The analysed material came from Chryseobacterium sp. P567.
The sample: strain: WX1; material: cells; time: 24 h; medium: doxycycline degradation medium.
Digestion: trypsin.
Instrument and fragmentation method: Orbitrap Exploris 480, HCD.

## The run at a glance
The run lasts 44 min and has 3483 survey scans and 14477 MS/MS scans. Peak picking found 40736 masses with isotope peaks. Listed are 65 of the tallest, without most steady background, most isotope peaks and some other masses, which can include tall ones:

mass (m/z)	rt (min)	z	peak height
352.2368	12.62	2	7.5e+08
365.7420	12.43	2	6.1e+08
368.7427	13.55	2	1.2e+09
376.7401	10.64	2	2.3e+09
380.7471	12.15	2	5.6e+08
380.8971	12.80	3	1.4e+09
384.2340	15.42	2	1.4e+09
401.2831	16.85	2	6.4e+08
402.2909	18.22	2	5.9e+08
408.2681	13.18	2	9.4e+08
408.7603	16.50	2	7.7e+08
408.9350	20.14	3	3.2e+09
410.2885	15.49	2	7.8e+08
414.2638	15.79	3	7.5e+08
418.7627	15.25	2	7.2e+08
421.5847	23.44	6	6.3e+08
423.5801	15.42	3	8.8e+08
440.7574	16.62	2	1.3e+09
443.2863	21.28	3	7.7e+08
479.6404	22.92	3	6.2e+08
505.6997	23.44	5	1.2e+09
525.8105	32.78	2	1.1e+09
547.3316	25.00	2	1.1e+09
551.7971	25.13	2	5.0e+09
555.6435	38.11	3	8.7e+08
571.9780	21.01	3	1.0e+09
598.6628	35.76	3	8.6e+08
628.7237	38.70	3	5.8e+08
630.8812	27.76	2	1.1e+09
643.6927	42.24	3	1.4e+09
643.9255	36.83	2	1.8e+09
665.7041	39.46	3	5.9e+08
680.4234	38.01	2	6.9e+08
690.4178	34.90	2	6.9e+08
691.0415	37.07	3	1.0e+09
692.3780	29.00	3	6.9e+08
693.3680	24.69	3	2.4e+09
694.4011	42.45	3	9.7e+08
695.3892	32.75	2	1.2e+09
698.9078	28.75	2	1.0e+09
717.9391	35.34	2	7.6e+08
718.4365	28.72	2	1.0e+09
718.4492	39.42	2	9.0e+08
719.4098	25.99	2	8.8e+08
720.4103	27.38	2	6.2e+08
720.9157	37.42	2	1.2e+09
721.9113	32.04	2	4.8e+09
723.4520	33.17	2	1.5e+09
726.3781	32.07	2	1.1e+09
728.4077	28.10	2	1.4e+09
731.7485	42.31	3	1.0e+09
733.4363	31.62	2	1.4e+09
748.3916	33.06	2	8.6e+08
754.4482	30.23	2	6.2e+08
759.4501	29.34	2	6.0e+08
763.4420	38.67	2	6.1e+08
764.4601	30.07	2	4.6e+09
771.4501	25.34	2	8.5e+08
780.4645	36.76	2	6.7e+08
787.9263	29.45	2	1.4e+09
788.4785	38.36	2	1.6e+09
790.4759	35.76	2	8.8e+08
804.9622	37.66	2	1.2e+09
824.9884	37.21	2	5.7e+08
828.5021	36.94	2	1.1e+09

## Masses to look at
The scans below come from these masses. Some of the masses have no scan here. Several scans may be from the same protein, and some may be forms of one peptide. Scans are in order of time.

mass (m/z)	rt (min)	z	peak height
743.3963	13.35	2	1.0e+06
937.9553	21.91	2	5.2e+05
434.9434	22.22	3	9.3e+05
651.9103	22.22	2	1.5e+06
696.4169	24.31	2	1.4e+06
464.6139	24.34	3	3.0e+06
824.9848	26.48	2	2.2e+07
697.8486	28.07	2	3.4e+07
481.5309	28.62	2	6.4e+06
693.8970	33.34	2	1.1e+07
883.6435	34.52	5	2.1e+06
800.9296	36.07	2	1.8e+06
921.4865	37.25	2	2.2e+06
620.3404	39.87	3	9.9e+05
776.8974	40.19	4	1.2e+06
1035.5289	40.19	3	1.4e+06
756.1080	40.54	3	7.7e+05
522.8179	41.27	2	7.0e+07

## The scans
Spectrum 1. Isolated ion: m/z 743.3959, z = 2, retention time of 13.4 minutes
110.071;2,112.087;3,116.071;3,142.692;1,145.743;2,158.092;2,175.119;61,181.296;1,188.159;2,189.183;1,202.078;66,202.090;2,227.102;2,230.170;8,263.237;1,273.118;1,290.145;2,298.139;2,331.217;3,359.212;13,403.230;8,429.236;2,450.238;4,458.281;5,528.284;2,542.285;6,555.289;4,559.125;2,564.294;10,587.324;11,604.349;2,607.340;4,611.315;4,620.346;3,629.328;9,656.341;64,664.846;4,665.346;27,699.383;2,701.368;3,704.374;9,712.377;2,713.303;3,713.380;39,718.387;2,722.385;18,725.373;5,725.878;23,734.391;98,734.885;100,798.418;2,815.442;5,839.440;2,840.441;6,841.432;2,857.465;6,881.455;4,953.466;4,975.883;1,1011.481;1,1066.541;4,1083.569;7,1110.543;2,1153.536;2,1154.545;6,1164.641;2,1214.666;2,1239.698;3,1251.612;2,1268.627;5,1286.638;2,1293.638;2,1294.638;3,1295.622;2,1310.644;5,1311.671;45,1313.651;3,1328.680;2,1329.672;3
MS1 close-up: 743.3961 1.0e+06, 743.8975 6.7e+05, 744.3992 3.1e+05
Candidates, best first: {"[+229.1629]-EVENRPEIDR": "99%"}
Annotated peaks:
175.119 y(1)+
290.145 y(2)+
403.230 y(3)+
629.328 y(5)+
450.238 y(7)++
564.294 y(9)++
359.212 b(1)+
458.281 b(2)+
587.324 b(3)+
701.368 b(4)+
857.465 b(5)+
429.236 b(5)++
1083.569 b(7)+
542.285 b(7)++
1311.671 b(9)+
656.341 b(9)++
158.092 y(1)-NH3+
273.118 y(2)-NH3+
611.315 y(5)-H2O+
881.455 y(7)-H2O+
1011.481 y(8)-NH3+
1110.543 y(9)-NH3+
555.289 y(9)-H2O++
840.441 b(5)-NH3+
1066.541 b(7)-NH3+
1294.638 b(9)-NH3+
331.217 a(1)+
734.391 parent-H2O++
734.885 parent-NH3++
227.102 int. PE
112.087 R-NH3 immonium
230.170 tag ion

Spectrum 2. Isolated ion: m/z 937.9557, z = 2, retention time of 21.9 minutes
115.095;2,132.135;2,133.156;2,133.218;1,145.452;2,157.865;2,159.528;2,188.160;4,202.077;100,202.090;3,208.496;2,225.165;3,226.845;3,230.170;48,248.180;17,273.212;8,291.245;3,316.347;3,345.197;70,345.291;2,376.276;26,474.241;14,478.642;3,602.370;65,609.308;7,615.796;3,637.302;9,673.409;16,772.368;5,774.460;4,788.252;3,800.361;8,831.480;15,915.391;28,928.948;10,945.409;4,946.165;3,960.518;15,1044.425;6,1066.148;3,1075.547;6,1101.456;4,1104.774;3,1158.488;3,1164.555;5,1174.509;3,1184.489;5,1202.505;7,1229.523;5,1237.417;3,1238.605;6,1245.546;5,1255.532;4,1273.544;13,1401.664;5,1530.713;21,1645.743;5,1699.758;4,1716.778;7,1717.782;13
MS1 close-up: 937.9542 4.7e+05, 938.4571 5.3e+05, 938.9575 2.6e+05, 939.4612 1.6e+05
Candidates, best first: {"[+229.1629]-N[+0.9840]EYYDEGTAPEK[+229.1629]": "99%"}
Annotated peaks:
376.276 y(1)+
602.370 y(3)+
673.409 y(4)+
774.460 y(5)+
831.480 y(6)+
960.518 y(7)+
1075.547 y(8)+
1238.605 y(9)+
1401.664 y(10)+
1530.713 y(11)+
345.197 b(1)+
474.241 b(2)+
637.302 b(3)+
800.361 b(4)+
915.391 b(5)+
1044.425 b(6)+
1101.456 b(7)+
1202.505 b(8)+
1273.544 b(9)+
1184.489 b(8)-H2O+
1255.532 b(9)-H2O+
609.308 a(3)+
772.368 a(4)+
1174.509 a(8)+
1245.546 a(9)+
928.948 parent-H2O++
230.170 tag ion

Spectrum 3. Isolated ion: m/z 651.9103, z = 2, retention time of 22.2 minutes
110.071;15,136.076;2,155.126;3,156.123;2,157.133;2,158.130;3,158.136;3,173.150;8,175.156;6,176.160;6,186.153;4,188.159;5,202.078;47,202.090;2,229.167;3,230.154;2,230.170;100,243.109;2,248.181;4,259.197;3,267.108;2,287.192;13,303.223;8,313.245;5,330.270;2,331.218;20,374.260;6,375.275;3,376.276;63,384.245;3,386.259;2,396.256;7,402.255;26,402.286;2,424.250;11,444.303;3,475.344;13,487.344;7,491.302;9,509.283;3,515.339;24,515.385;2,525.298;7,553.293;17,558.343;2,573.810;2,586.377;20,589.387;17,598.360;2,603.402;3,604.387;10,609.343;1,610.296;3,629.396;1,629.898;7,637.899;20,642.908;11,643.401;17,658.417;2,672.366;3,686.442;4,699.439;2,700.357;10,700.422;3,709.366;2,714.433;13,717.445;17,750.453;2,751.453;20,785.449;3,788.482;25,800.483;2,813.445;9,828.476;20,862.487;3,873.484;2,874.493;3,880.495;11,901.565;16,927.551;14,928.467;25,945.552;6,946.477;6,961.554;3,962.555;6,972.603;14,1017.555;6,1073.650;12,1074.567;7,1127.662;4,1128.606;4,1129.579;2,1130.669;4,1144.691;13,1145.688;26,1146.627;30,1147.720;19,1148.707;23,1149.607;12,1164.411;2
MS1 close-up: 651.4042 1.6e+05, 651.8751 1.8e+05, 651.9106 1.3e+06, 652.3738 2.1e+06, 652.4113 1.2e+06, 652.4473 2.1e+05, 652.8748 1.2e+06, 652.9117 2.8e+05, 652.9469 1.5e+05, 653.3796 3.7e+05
Candidates, best first: {"[+229.1629]-TALAQNVK[+229.1629]": "99%"}
Annotated peaks:
376.276 y(1)+
475.344 y(2)+
589.387 y(3)+
717.445 y(4)+
788.482 y(5)+
901.565 y(6)+
972.603 y(7)+
331.218 b(1)+
402.255 b(2)+
515.339 b(3)+
586.377 b(4)+
714.433 b(5)+
828.476 b(6)+
927.551 b(7)+
699.439 y(4)-H2O+
700.422 y(4)-NH3+
384.245 b(2)-H2O+
303.223 a(1)+
374.260 a(2)+
487.344 a(3)+
686.442 a(5)+
800.483 a(6)+
642.908 parent-H2O++
643.401 parent-NH3++
230.170 tag ion

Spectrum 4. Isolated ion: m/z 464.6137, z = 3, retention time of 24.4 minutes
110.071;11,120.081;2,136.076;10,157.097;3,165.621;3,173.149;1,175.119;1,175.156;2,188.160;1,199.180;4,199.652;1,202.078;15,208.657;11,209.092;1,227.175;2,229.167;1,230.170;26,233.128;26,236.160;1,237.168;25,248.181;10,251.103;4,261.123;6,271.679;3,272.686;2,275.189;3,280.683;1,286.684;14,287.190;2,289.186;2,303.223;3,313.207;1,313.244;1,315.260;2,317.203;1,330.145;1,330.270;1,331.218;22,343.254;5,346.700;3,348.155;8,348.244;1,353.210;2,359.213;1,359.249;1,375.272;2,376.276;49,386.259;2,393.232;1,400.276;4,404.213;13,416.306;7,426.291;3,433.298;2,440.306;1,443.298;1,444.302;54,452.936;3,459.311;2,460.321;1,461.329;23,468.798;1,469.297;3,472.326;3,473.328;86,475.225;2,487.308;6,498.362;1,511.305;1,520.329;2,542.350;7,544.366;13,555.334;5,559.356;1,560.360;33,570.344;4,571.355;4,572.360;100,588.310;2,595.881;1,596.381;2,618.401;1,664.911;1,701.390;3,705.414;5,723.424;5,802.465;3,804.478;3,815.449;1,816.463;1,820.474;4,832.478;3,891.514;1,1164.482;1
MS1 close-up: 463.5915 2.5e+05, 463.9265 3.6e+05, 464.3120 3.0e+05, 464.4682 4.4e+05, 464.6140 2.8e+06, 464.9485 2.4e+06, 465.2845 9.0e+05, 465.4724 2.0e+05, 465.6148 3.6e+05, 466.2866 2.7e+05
Candidates, best first: {"[+229.1629]-TIQPYSPK[+229.1629]": "99%"}
Annotated peaks:
376.276 y(1)+
473.328 y(2)+
237.168 y(2)++
560.360 y(3)+
280.683 y(3)++
723.424 y(4)+
820.474 y(5)+
331.218 b(1)+
444.302 b(2)+
572.360 b(3)+
832.478 b(5)+
359.249 y(1)-NH3+
542.350 y(3)-H2O+
271.679 y(3)-H2O++
705.414 y(4)-H2O+
353.210 y(4)-H2O++
802.465 y(5)-H2O+
426.291 b(2)-H2O+
555.334 b(3)-NH3+
815.449 b(5)-NH3+
303.223 a(1)+
416.306 a(2)+
544.366 a(3)+
804.478 a(5)+
233.128 int. PY-CO
251.103 int. YS
261.123 int. PY
330.145 int. PYS-H2O
348.155 int. PYS
136.076 Y immonium
230.170 tag ion

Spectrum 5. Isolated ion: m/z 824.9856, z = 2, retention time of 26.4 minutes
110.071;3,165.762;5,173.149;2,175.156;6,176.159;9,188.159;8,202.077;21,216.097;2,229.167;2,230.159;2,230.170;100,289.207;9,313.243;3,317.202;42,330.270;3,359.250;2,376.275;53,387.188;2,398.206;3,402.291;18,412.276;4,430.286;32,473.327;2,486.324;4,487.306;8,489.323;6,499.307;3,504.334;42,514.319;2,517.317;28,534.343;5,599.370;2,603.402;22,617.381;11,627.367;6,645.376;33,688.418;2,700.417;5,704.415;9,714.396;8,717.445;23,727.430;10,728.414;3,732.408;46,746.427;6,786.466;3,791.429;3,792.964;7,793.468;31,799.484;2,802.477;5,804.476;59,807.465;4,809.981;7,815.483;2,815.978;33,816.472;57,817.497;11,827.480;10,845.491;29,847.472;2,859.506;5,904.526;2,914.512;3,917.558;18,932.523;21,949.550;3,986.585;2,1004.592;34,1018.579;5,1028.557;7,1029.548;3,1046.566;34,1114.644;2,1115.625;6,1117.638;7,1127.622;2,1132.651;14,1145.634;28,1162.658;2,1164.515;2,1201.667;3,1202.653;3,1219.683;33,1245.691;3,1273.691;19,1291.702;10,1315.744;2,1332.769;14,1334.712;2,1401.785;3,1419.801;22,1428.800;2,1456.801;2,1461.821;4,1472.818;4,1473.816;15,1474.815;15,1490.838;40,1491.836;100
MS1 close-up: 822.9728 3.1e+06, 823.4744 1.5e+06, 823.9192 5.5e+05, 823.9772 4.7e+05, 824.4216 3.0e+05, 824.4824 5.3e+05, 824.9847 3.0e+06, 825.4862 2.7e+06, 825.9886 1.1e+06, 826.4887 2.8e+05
Candidates, best first: {"[+229.1629]-SLSQSISNVQK[+229.1629]": "99%"}
Annotated peaks:
376.275 y(1)+
504.334 y(2)+
603.402 y(3)+
717.445 y(4)+
804.476 y(5)+
917.558 y(6)+
1004.592 y(7)+
1132.651 y(8)+
1219.683 y(9)+
1332.769 y(10)+
317.202 b(1)+
430.286 b(2)+
517.317 b(3)+
645.376 b(4)+
732.408 b(5)+
845.491 b(6)+
932.523 b(7)+
1046.566 b(8)+
1145.634 b(9)+
1273.691 b(10)+
359.250 y(1)-NH3+
486.324 y(2)-H2O+
487.306 y(2)-NH3+
700.417 y(4)-NH3+
786.466 y(5)-H2O+
986.585 y(7)-H2O+
1114.644 y(8)-H2O+
1115.625 y(8)-NH3+
1201.667 y(9)-H2O+
1202.653 y(9)-NH3+
1315.744 y(10)-NH3+
412.276 b(2)-H2O+
499.307 b(3)-H2O+
627.367 b(4)-H2O+
714.396 b(5)-H2O+
827.480 b(6)-H2O+
914.512 b(7)-H2O+
1028.557 b(8)-H2O+
1029.548 b(8)-NH3+
1127.622 b(9)-H2O+
289.207 a(1)+
402.291 a(2)+
489.323 a(3)+
617.381 a(4)+
704.415 a(5)+
817.497 a(6)+
904.526 a(7)+
1117.638 a(9)+
1245.691 a(10)+
815.978 parent-H2O++
816.472 parent-NH3++
216.097 int. SQ
230.170 tag ion

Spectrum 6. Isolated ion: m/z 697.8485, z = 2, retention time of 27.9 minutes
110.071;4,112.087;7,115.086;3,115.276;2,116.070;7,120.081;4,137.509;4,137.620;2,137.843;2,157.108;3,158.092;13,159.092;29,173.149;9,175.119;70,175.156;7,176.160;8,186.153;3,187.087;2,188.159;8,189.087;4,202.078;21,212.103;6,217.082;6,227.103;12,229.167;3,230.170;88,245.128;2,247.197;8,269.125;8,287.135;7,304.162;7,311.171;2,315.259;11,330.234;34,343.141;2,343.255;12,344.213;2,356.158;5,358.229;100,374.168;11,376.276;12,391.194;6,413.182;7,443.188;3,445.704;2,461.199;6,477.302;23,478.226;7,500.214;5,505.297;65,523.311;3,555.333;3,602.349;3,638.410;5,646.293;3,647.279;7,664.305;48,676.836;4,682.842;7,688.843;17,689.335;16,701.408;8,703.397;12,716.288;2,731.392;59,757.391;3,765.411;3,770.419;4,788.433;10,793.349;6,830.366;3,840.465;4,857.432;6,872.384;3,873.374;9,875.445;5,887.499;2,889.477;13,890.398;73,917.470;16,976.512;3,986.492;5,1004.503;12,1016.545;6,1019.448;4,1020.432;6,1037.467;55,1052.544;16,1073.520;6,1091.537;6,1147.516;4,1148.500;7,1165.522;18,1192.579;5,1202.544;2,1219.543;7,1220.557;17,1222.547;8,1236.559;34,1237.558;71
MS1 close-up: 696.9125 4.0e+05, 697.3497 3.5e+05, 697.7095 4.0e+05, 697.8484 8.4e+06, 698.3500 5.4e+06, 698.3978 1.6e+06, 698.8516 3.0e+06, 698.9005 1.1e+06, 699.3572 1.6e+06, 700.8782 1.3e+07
Candidates, best first: {"[+229.1629]-QFPEWSSER": "99%"}
Annotated peaks:
175.119 y(1)+
304.162 y(2)+
391.194 y(3)+
478.226 y(4)+
664.305 y(5)+
793.349 y(6)+
890.398 y(7)+
445.704 y(7)++
1037.467 y(8)+
358.229 b(1)+
505.297 b(2)+
602.349 b(3)+
731.392 b(4)+
917.470 b(5)+
1004.503 b(6)+
1091.537 b(7)+
157.108 y(1)-H2O+
158.092 y(1)-NH3+
287.135 y(2)-NH3+
374.168 y(3)-NH3+
461.199 y(4)-NH3+
646.293 y(5)-H2O+
647.279 y(5)-NH3+
872.384 y(7)-H2O+
873.374 y(7)-NH3+
1019.448 y(8)-H2O+
986.492 b(6)-H2O+
1073.520 b(7)-H2O+
330.234 a(1)+
477.302 a(2)+
703.397 a(4)+
889.477 a(5)+
976.512 a(6)+
688.843 parent-H2O++
689.335 parent-NH3++
189.087 int. SE-CO
217.082 int. SE
227.103 int. PE
245.128 int. FP
413.182 int. PEW
500.214 int. PEWS
716.288 int. PEWSSE
112.087 R-NH3 immonium
120.081 F immonium
159.092 W immonium
230.170 tag ion

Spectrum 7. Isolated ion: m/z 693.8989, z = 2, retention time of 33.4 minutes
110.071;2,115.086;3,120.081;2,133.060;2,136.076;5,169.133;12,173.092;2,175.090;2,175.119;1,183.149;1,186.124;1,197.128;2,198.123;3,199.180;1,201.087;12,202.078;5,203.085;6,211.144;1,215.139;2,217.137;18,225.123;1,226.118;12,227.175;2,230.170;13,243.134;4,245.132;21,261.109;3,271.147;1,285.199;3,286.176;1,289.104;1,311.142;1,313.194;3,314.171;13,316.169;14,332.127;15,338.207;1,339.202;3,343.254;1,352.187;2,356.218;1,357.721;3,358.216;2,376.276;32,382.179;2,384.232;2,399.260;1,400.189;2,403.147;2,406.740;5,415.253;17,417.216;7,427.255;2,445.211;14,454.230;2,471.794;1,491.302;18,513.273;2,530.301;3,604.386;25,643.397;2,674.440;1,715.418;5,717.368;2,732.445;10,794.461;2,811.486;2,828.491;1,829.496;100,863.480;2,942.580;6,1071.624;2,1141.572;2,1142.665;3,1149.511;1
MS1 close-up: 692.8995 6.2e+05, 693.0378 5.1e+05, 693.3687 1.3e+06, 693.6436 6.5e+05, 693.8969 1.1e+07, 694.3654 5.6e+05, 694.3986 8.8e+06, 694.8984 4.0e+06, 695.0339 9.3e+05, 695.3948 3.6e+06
Candidates, best first: {"LMAELPQLDK[+229.1629]": "99%"}
Annotated peaks:
376.276 y(1)+
491.302 y(2)+
604.386 y(3)+
732.445 y(4)+
829.496 y(5)+
415.253 y(5)++
942.580 y(6)+
471.794 y(6)++
1071.624 y(7)+
1142.665 y(8)+
245.132 b(2)+
316.169 b(3)+
445.211 b(4)+
715.418 y(4)-NH3+
811.486 y(5)-H2O+
406.740 y(5)-NH3++
217.137 a(2)+
417.216 a(4)+
173.092 int. AE-CO
175.090 int. MA-CO
183.149 int. LP-CO
198.123 int. PQ-CO
201.087 int. AE
203.085 int. MA
211.144 int. LP
215.139 int. EL-CO
225.123 int. EL-H2O
226.118 int. PQ
243.134 int. EL
314.171 int. AEL
332.127 int. MAE
339.202 int. LPQ
454.230 int. PQLD
230.170 tag ion

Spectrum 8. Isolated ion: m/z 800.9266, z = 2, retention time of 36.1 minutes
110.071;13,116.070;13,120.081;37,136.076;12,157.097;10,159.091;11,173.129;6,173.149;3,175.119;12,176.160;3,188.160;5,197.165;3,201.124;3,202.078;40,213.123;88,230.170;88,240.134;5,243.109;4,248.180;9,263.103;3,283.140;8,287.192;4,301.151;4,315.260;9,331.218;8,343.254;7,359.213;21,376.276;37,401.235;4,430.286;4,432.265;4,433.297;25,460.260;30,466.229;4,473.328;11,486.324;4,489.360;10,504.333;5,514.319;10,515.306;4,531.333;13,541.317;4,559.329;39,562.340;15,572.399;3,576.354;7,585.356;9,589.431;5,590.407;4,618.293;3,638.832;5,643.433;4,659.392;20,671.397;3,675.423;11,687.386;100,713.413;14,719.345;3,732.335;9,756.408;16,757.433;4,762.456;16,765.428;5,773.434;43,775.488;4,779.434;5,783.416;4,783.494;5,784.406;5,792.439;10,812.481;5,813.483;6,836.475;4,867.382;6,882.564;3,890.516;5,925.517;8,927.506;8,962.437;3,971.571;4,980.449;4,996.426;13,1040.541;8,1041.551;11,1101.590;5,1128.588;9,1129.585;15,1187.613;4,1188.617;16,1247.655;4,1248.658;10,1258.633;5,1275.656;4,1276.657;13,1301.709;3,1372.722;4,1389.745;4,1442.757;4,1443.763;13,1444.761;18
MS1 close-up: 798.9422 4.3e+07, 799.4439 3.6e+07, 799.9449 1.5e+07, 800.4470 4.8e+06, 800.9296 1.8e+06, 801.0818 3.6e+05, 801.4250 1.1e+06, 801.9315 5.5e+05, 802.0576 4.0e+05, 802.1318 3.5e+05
Candidates, best first: {"[+229.1629]-GNIAQVDSNFIPP": "98%"}
Annotated peaks:
116.070 y(1)+
213.123 y(2)+
287.192 b(1)+
401.235 b(2)+
514.319 b(3)+
585.356 b(4)+
713.413 b(5)+
812.481 b(6)+
927.506 b(7)+
1128.588 b(9)+
1275.656 b(10)+
1258.633 b(10)-NH3+
486.324 a(3)+
1247.655 a(10)+
120.081 F immonium
230.170 tag ion
813.483 b(6)+ M+1

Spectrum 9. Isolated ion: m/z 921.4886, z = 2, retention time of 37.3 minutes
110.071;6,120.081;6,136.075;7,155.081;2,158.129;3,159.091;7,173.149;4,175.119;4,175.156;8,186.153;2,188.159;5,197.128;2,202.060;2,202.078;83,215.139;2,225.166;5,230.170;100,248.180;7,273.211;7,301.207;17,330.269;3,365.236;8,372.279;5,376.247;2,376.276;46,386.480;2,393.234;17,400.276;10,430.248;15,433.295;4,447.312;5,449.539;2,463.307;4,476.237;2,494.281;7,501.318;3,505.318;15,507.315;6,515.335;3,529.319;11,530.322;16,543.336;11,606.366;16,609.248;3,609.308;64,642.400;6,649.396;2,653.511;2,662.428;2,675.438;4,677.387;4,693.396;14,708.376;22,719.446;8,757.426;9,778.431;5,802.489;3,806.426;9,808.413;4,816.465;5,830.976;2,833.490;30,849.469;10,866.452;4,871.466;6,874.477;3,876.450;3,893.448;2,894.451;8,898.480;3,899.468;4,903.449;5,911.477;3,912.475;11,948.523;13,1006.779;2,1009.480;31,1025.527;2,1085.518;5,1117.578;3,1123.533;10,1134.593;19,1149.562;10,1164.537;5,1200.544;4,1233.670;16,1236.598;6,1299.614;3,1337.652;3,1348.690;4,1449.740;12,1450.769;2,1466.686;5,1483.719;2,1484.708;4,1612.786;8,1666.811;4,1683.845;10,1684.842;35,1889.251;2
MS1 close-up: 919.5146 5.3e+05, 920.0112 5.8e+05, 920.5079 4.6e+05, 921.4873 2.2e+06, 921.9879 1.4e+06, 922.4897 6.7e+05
Candidates, best first: {"[+229.1629]-YTDVWN[+0.9840]NLTEK[+229.1629]": "99%"}
Annotated peaks:
376.276 y(1)+
505.318 y(2)+
606.366 y(3)+
719.446 y(4)+
833.490 y(5)+
948.523 y(6)+
1134.593 y(7)+
1233.670 y(8)+
1348.690 y(9)+
1449.740 y(10)+
393.234 b(1)+
494.281 b(2)+
609.308 b(3)+
708.376 b(4)+
894.451 b(5)+
1009.480 b(6)+
1123.533 b(7)+
1236.598 b(8)+
1337.652 b(9)+
1466.686 b(10)+
816.465 y(5)-NH3+
1117.578 y(7)-NH3+
876.450 b(5)-H2O+
365.236 a(1)+
912.475 parent-H2O++
197.128 int. LT-H2O
215.139 int. LT
136.075 Y immonium
159.091 W immonium
230.170 tag ion

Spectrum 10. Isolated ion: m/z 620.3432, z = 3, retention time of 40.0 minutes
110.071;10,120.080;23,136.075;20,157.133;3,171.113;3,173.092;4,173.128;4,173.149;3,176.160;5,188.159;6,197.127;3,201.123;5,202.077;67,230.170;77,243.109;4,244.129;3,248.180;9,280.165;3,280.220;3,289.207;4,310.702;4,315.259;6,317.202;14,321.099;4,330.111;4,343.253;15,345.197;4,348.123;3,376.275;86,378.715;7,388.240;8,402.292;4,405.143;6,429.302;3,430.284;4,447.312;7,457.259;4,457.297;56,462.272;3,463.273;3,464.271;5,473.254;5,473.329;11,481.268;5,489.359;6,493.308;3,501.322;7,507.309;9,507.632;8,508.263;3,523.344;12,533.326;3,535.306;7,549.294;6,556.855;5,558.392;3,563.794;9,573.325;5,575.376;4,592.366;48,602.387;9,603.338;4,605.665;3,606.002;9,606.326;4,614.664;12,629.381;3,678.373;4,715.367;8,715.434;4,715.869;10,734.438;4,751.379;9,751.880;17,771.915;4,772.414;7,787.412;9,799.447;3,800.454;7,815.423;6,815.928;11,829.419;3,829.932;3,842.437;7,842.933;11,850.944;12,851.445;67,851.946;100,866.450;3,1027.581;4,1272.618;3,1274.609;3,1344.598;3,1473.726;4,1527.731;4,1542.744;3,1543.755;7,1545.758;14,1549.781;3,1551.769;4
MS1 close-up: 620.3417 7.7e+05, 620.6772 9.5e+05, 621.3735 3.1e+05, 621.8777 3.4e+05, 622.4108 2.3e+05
Candidates, best first: {"[+229.1629]-SIAAGLMTENPFK[+229.1629] and a sodium ion in place of a proton (+21.982 Da), position not fixed by the fragments": "90%"}
Annotated peaks:
376.275 y(1)+
523.344 y(2)+
310.702 y(3)++
734.438 y(4)+
715.367 y(11)++
771.915 y(12)++
317.202 b(1)+
430.284 b(2)+
501.322 b(3)+
629.381 b(5)+
602.387 y(3)-H2O+
289.207 a(1)+
402.292 a(2)+
473.329 a(3)+
614.664 parent-NH3+++
120.080 F immonium
230.170 tag ion
715.869 y(11)++ M+1
772.414 y(12)++ M+1

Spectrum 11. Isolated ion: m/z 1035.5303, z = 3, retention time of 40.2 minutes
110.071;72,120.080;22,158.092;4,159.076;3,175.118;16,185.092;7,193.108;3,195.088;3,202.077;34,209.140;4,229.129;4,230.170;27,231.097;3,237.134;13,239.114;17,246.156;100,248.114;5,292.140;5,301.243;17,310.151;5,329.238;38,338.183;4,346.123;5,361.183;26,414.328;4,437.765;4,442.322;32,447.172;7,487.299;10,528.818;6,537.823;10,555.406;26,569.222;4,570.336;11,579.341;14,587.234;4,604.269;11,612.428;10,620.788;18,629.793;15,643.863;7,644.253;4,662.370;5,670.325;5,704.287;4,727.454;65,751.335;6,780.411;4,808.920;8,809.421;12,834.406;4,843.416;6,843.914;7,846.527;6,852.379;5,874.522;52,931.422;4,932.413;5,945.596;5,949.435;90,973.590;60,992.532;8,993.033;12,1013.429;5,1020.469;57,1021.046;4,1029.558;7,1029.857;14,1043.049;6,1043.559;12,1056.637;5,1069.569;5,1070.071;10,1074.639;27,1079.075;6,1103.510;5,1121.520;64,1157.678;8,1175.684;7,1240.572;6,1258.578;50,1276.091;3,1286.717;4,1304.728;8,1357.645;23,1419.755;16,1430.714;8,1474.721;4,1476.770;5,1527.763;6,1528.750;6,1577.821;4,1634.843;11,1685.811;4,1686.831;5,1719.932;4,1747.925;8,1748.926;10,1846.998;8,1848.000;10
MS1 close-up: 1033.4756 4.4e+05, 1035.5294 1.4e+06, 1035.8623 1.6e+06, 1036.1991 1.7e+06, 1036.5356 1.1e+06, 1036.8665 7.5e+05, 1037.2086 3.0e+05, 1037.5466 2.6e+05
Candidates, best first: {"[+229.1629]-VILGDFVTTEDGTGIVHTAPTFGADDAR": "99%"}
Annotated peaks:
175.118 y(1)+
246.156 y(2)+
361.183 y(3)+
604.269 y(6)+
751.335 y(7)+
852.379 y(8)+
949.435 y(9)+
1020.469 y(10)+
1121.520 y(11)+
1258.578 y(12)+
629.793 y(12)++
1357.645 y(13)+
1527.763 y(15)+
1685.811 y(17)+
843.416 y(17)++
329.238 b(1)+
442.322 b(2)+
555.406 b(3)+
612.428 b(4)+
727.454 b(5)+
874.522 b(6)+
973.590 b(7)+
1074.639 b(8)+
1175.684 b(9)+
1304.728 b(10)+
1419.755 b(11)+
1476.770 b(12)+
1577.821 b(13)+
1634.843 b(14)+
1747.925 b(15)+
1846.998 b(16)+
992.532 b(17)++
1043.049 b(18)++
158.092 y(1)-NH3+
229.129 y(2)-NH3+
931.422 y(9)-H2O+
932.413 y(9)-NH3+
1103.510 y(11)-H2O+
1240.572 y(12)-H2O+
620.788 y(12)-H2O++
670.325 y(13)-H2O++
834.406 y(17)-H2O++
1157.678 b(9)-H2O+
1286.717 b(10)-H2O+
1069.569 b(19)-H2O++
301.243 a(1)+
414.328 a(2)+
846.527 a(6)+
945.596 a(7)+
1719.932 a(15)+
1029.857 parent-NH3+++
159.076 int. GT
209.140 int. VH-CO
231.097 int. TE
237.134 int. VH
239.114 int. HT
292.140 int. HTA-H2O
310.151 int. HTA
338.183 int. VHT
346.123 int. TED
447.172 int. TTED
110.071 H immonium
120.080 F immonium
230.170 tag ion
843.914 y(17)++ M+1
993.033 b(17)++ M+1
1043.559 b(18)++ M+1
1070.071 b(19)-H2O++ M+1
1748.926 b(15)+ M+1
1848.000 b(16)+ M+1

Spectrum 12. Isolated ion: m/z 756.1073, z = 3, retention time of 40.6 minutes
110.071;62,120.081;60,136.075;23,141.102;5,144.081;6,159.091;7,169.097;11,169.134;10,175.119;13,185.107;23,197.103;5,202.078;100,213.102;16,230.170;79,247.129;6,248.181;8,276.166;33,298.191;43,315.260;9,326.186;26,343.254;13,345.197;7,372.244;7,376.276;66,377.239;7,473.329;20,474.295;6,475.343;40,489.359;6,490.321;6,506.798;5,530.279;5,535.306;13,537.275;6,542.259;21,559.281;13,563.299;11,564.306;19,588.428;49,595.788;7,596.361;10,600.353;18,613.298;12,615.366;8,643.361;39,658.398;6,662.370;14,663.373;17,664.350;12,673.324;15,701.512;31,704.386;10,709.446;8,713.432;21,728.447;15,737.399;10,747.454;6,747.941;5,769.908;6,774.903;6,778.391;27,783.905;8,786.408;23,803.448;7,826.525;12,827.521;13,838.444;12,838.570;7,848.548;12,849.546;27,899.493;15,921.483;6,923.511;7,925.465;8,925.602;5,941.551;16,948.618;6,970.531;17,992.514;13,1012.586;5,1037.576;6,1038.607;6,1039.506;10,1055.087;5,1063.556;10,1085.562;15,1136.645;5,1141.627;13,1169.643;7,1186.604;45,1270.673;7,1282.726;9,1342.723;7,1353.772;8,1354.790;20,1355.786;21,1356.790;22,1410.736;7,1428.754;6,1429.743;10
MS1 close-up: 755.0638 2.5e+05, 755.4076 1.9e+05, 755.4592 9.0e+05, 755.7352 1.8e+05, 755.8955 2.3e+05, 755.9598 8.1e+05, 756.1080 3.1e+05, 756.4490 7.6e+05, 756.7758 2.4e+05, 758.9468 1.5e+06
Candidates, best first: {"[+229.1629]-ELQLIN[+0.9840]AEEASHLIVK[+229.1629]": "98%"}
Annotated peaks:
376.276 y(1)+
475.343 y(2)+
588.428 y(3)+
701.512 y(4)+
838.570 y(5)+
925.602 y(6)+
600.353 b(3)+
713.432 b(4)+
826.525 b(5)+
941.551 b(6)+
1012.586 b(7)+
1141.627 b(8)+
1270.673 b(9)+
1410.736 b(11)-H2O+
110.071 H immonium
230.170 tag ion

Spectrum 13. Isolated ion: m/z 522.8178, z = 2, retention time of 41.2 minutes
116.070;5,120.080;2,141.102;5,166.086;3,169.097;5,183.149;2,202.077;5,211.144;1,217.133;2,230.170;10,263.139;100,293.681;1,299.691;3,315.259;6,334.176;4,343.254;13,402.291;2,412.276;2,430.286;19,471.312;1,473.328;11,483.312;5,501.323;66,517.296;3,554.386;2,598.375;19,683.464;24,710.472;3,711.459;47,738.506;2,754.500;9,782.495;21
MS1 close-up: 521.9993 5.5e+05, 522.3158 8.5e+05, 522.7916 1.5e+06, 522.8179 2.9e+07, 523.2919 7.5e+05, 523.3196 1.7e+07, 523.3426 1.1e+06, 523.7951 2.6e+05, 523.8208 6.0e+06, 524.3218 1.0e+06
Candidates, best first: {"[+229.1629]-LSAPIAPF": "99%"}
Annotated peaks:
166.086 y(1)+
263.139 y(2)+
334.176 y(3)+
343.254 b(1)+
430.286 b(2)+
501.323 b(3)+
598.375 b(4)+
711.459 b(5)+
782.495 b(6)+
412.276 b(2)-H2O+
483.312 b(3)-H2O+
315.259 a(1)+
402.291 a(2)+
473.328 a(3)+
683.464 a(5)+
754.500 a(6)+
141.102 int. AP-CO
169.097 int. AP
183.149 int. PI-CO
211.144 int. PI
120.080 F immonium
230.170 tag ion

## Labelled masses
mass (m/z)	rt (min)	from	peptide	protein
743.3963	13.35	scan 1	[+229.1629]-EVENRPEIDR	ileS
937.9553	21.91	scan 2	[+229.1629]-N[+0.9840]EYYDEGTAPEK[+229.1629]	ileS
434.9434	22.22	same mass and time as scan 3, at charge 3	[+229.1629]-TALAQNVK[+229.1629]	Type VI secretion system baseplate subunit TssK (A0A411DMX4)
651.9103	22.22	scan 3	[+229.1629]-TALAQNVK[+229.1629]	Type VI secretion system baseplate subunit TssK (A0A411DMX4)
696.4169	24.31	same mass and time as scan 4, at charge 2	[+229.1629]-TIQPYSPK[+229.1629]	ileS
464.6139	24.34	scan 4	[+229.1629]-TIQPYSPK[+229.1629]	ileS
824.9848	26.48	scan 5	[+229.1629]-SLSQSISNVQK[+229.1629]	a variant or close relative of ABC transporter ATP-binding protein (A0AAD0YYD1)
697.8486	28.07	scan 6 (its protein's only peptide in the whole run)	[+229.1629]-QFPEWSSER	Ketoacyl-ACP synthase III (A0A411DR63) (rests on one peptide)
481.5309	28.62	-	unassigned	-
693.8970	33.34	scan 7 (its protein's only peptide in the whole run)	LMAELPQLDK[+229.1629]	acetyl-CoA C-acyltransferase (A0A0N0ZWS6) (rests on one peptide)
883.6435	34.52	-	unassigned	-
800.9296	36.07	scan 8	[+229.1629]-GNIAQVDSNFIPP	Type VI secretion system baseplate subunit TssK (A0A411DMX4)
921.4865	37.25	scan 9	[+229.1629]-YTDVWN[+0.9840]NLTEK[+229.1629]	ileS
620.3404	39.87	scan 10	[+229.1629]-SIAAGLMTENPFK[+229.1629] + a sodium ion in place of a proton (+21.982 Da) (site open)	ileS
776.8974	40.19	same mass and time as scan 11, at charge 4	[+229.1629]-VILGDFVTTEDGTGIVHTAPTFGADDAR	ileS
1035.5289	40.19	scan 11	[+229.1629]-VILGDFVTTEDGTGIVHTAPTFGADDAR	ileS
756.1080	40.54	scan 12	[+229.1629]-ELQLIN[+0.9840]AEEASHLIVK[+229.1629]	ileS
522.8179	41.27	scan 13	[+229.1629]-LSAPIAPF	ileS

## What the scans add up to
- Scans 1, 2, 4, 9, 10, 11, 12 and 13: 8 peptides of Isoleucine--tRNA ligase (ileS, A0A411DNW4, Chryseobacterium indologenes). These scans cover residues 128-138, 178-185, 342-369, 417-428, 551-563, 760-769, 844-851 and 949-964 of its 1131 residues.
- Scans 3 and 8: 2 peptides of Type VI secretion system baseplate subunit TssK (EU348_11190, A0A411DMX4, Chryseobacterium indologenes). These scans cover residues 176-188 and 230-237 of its 379 residues.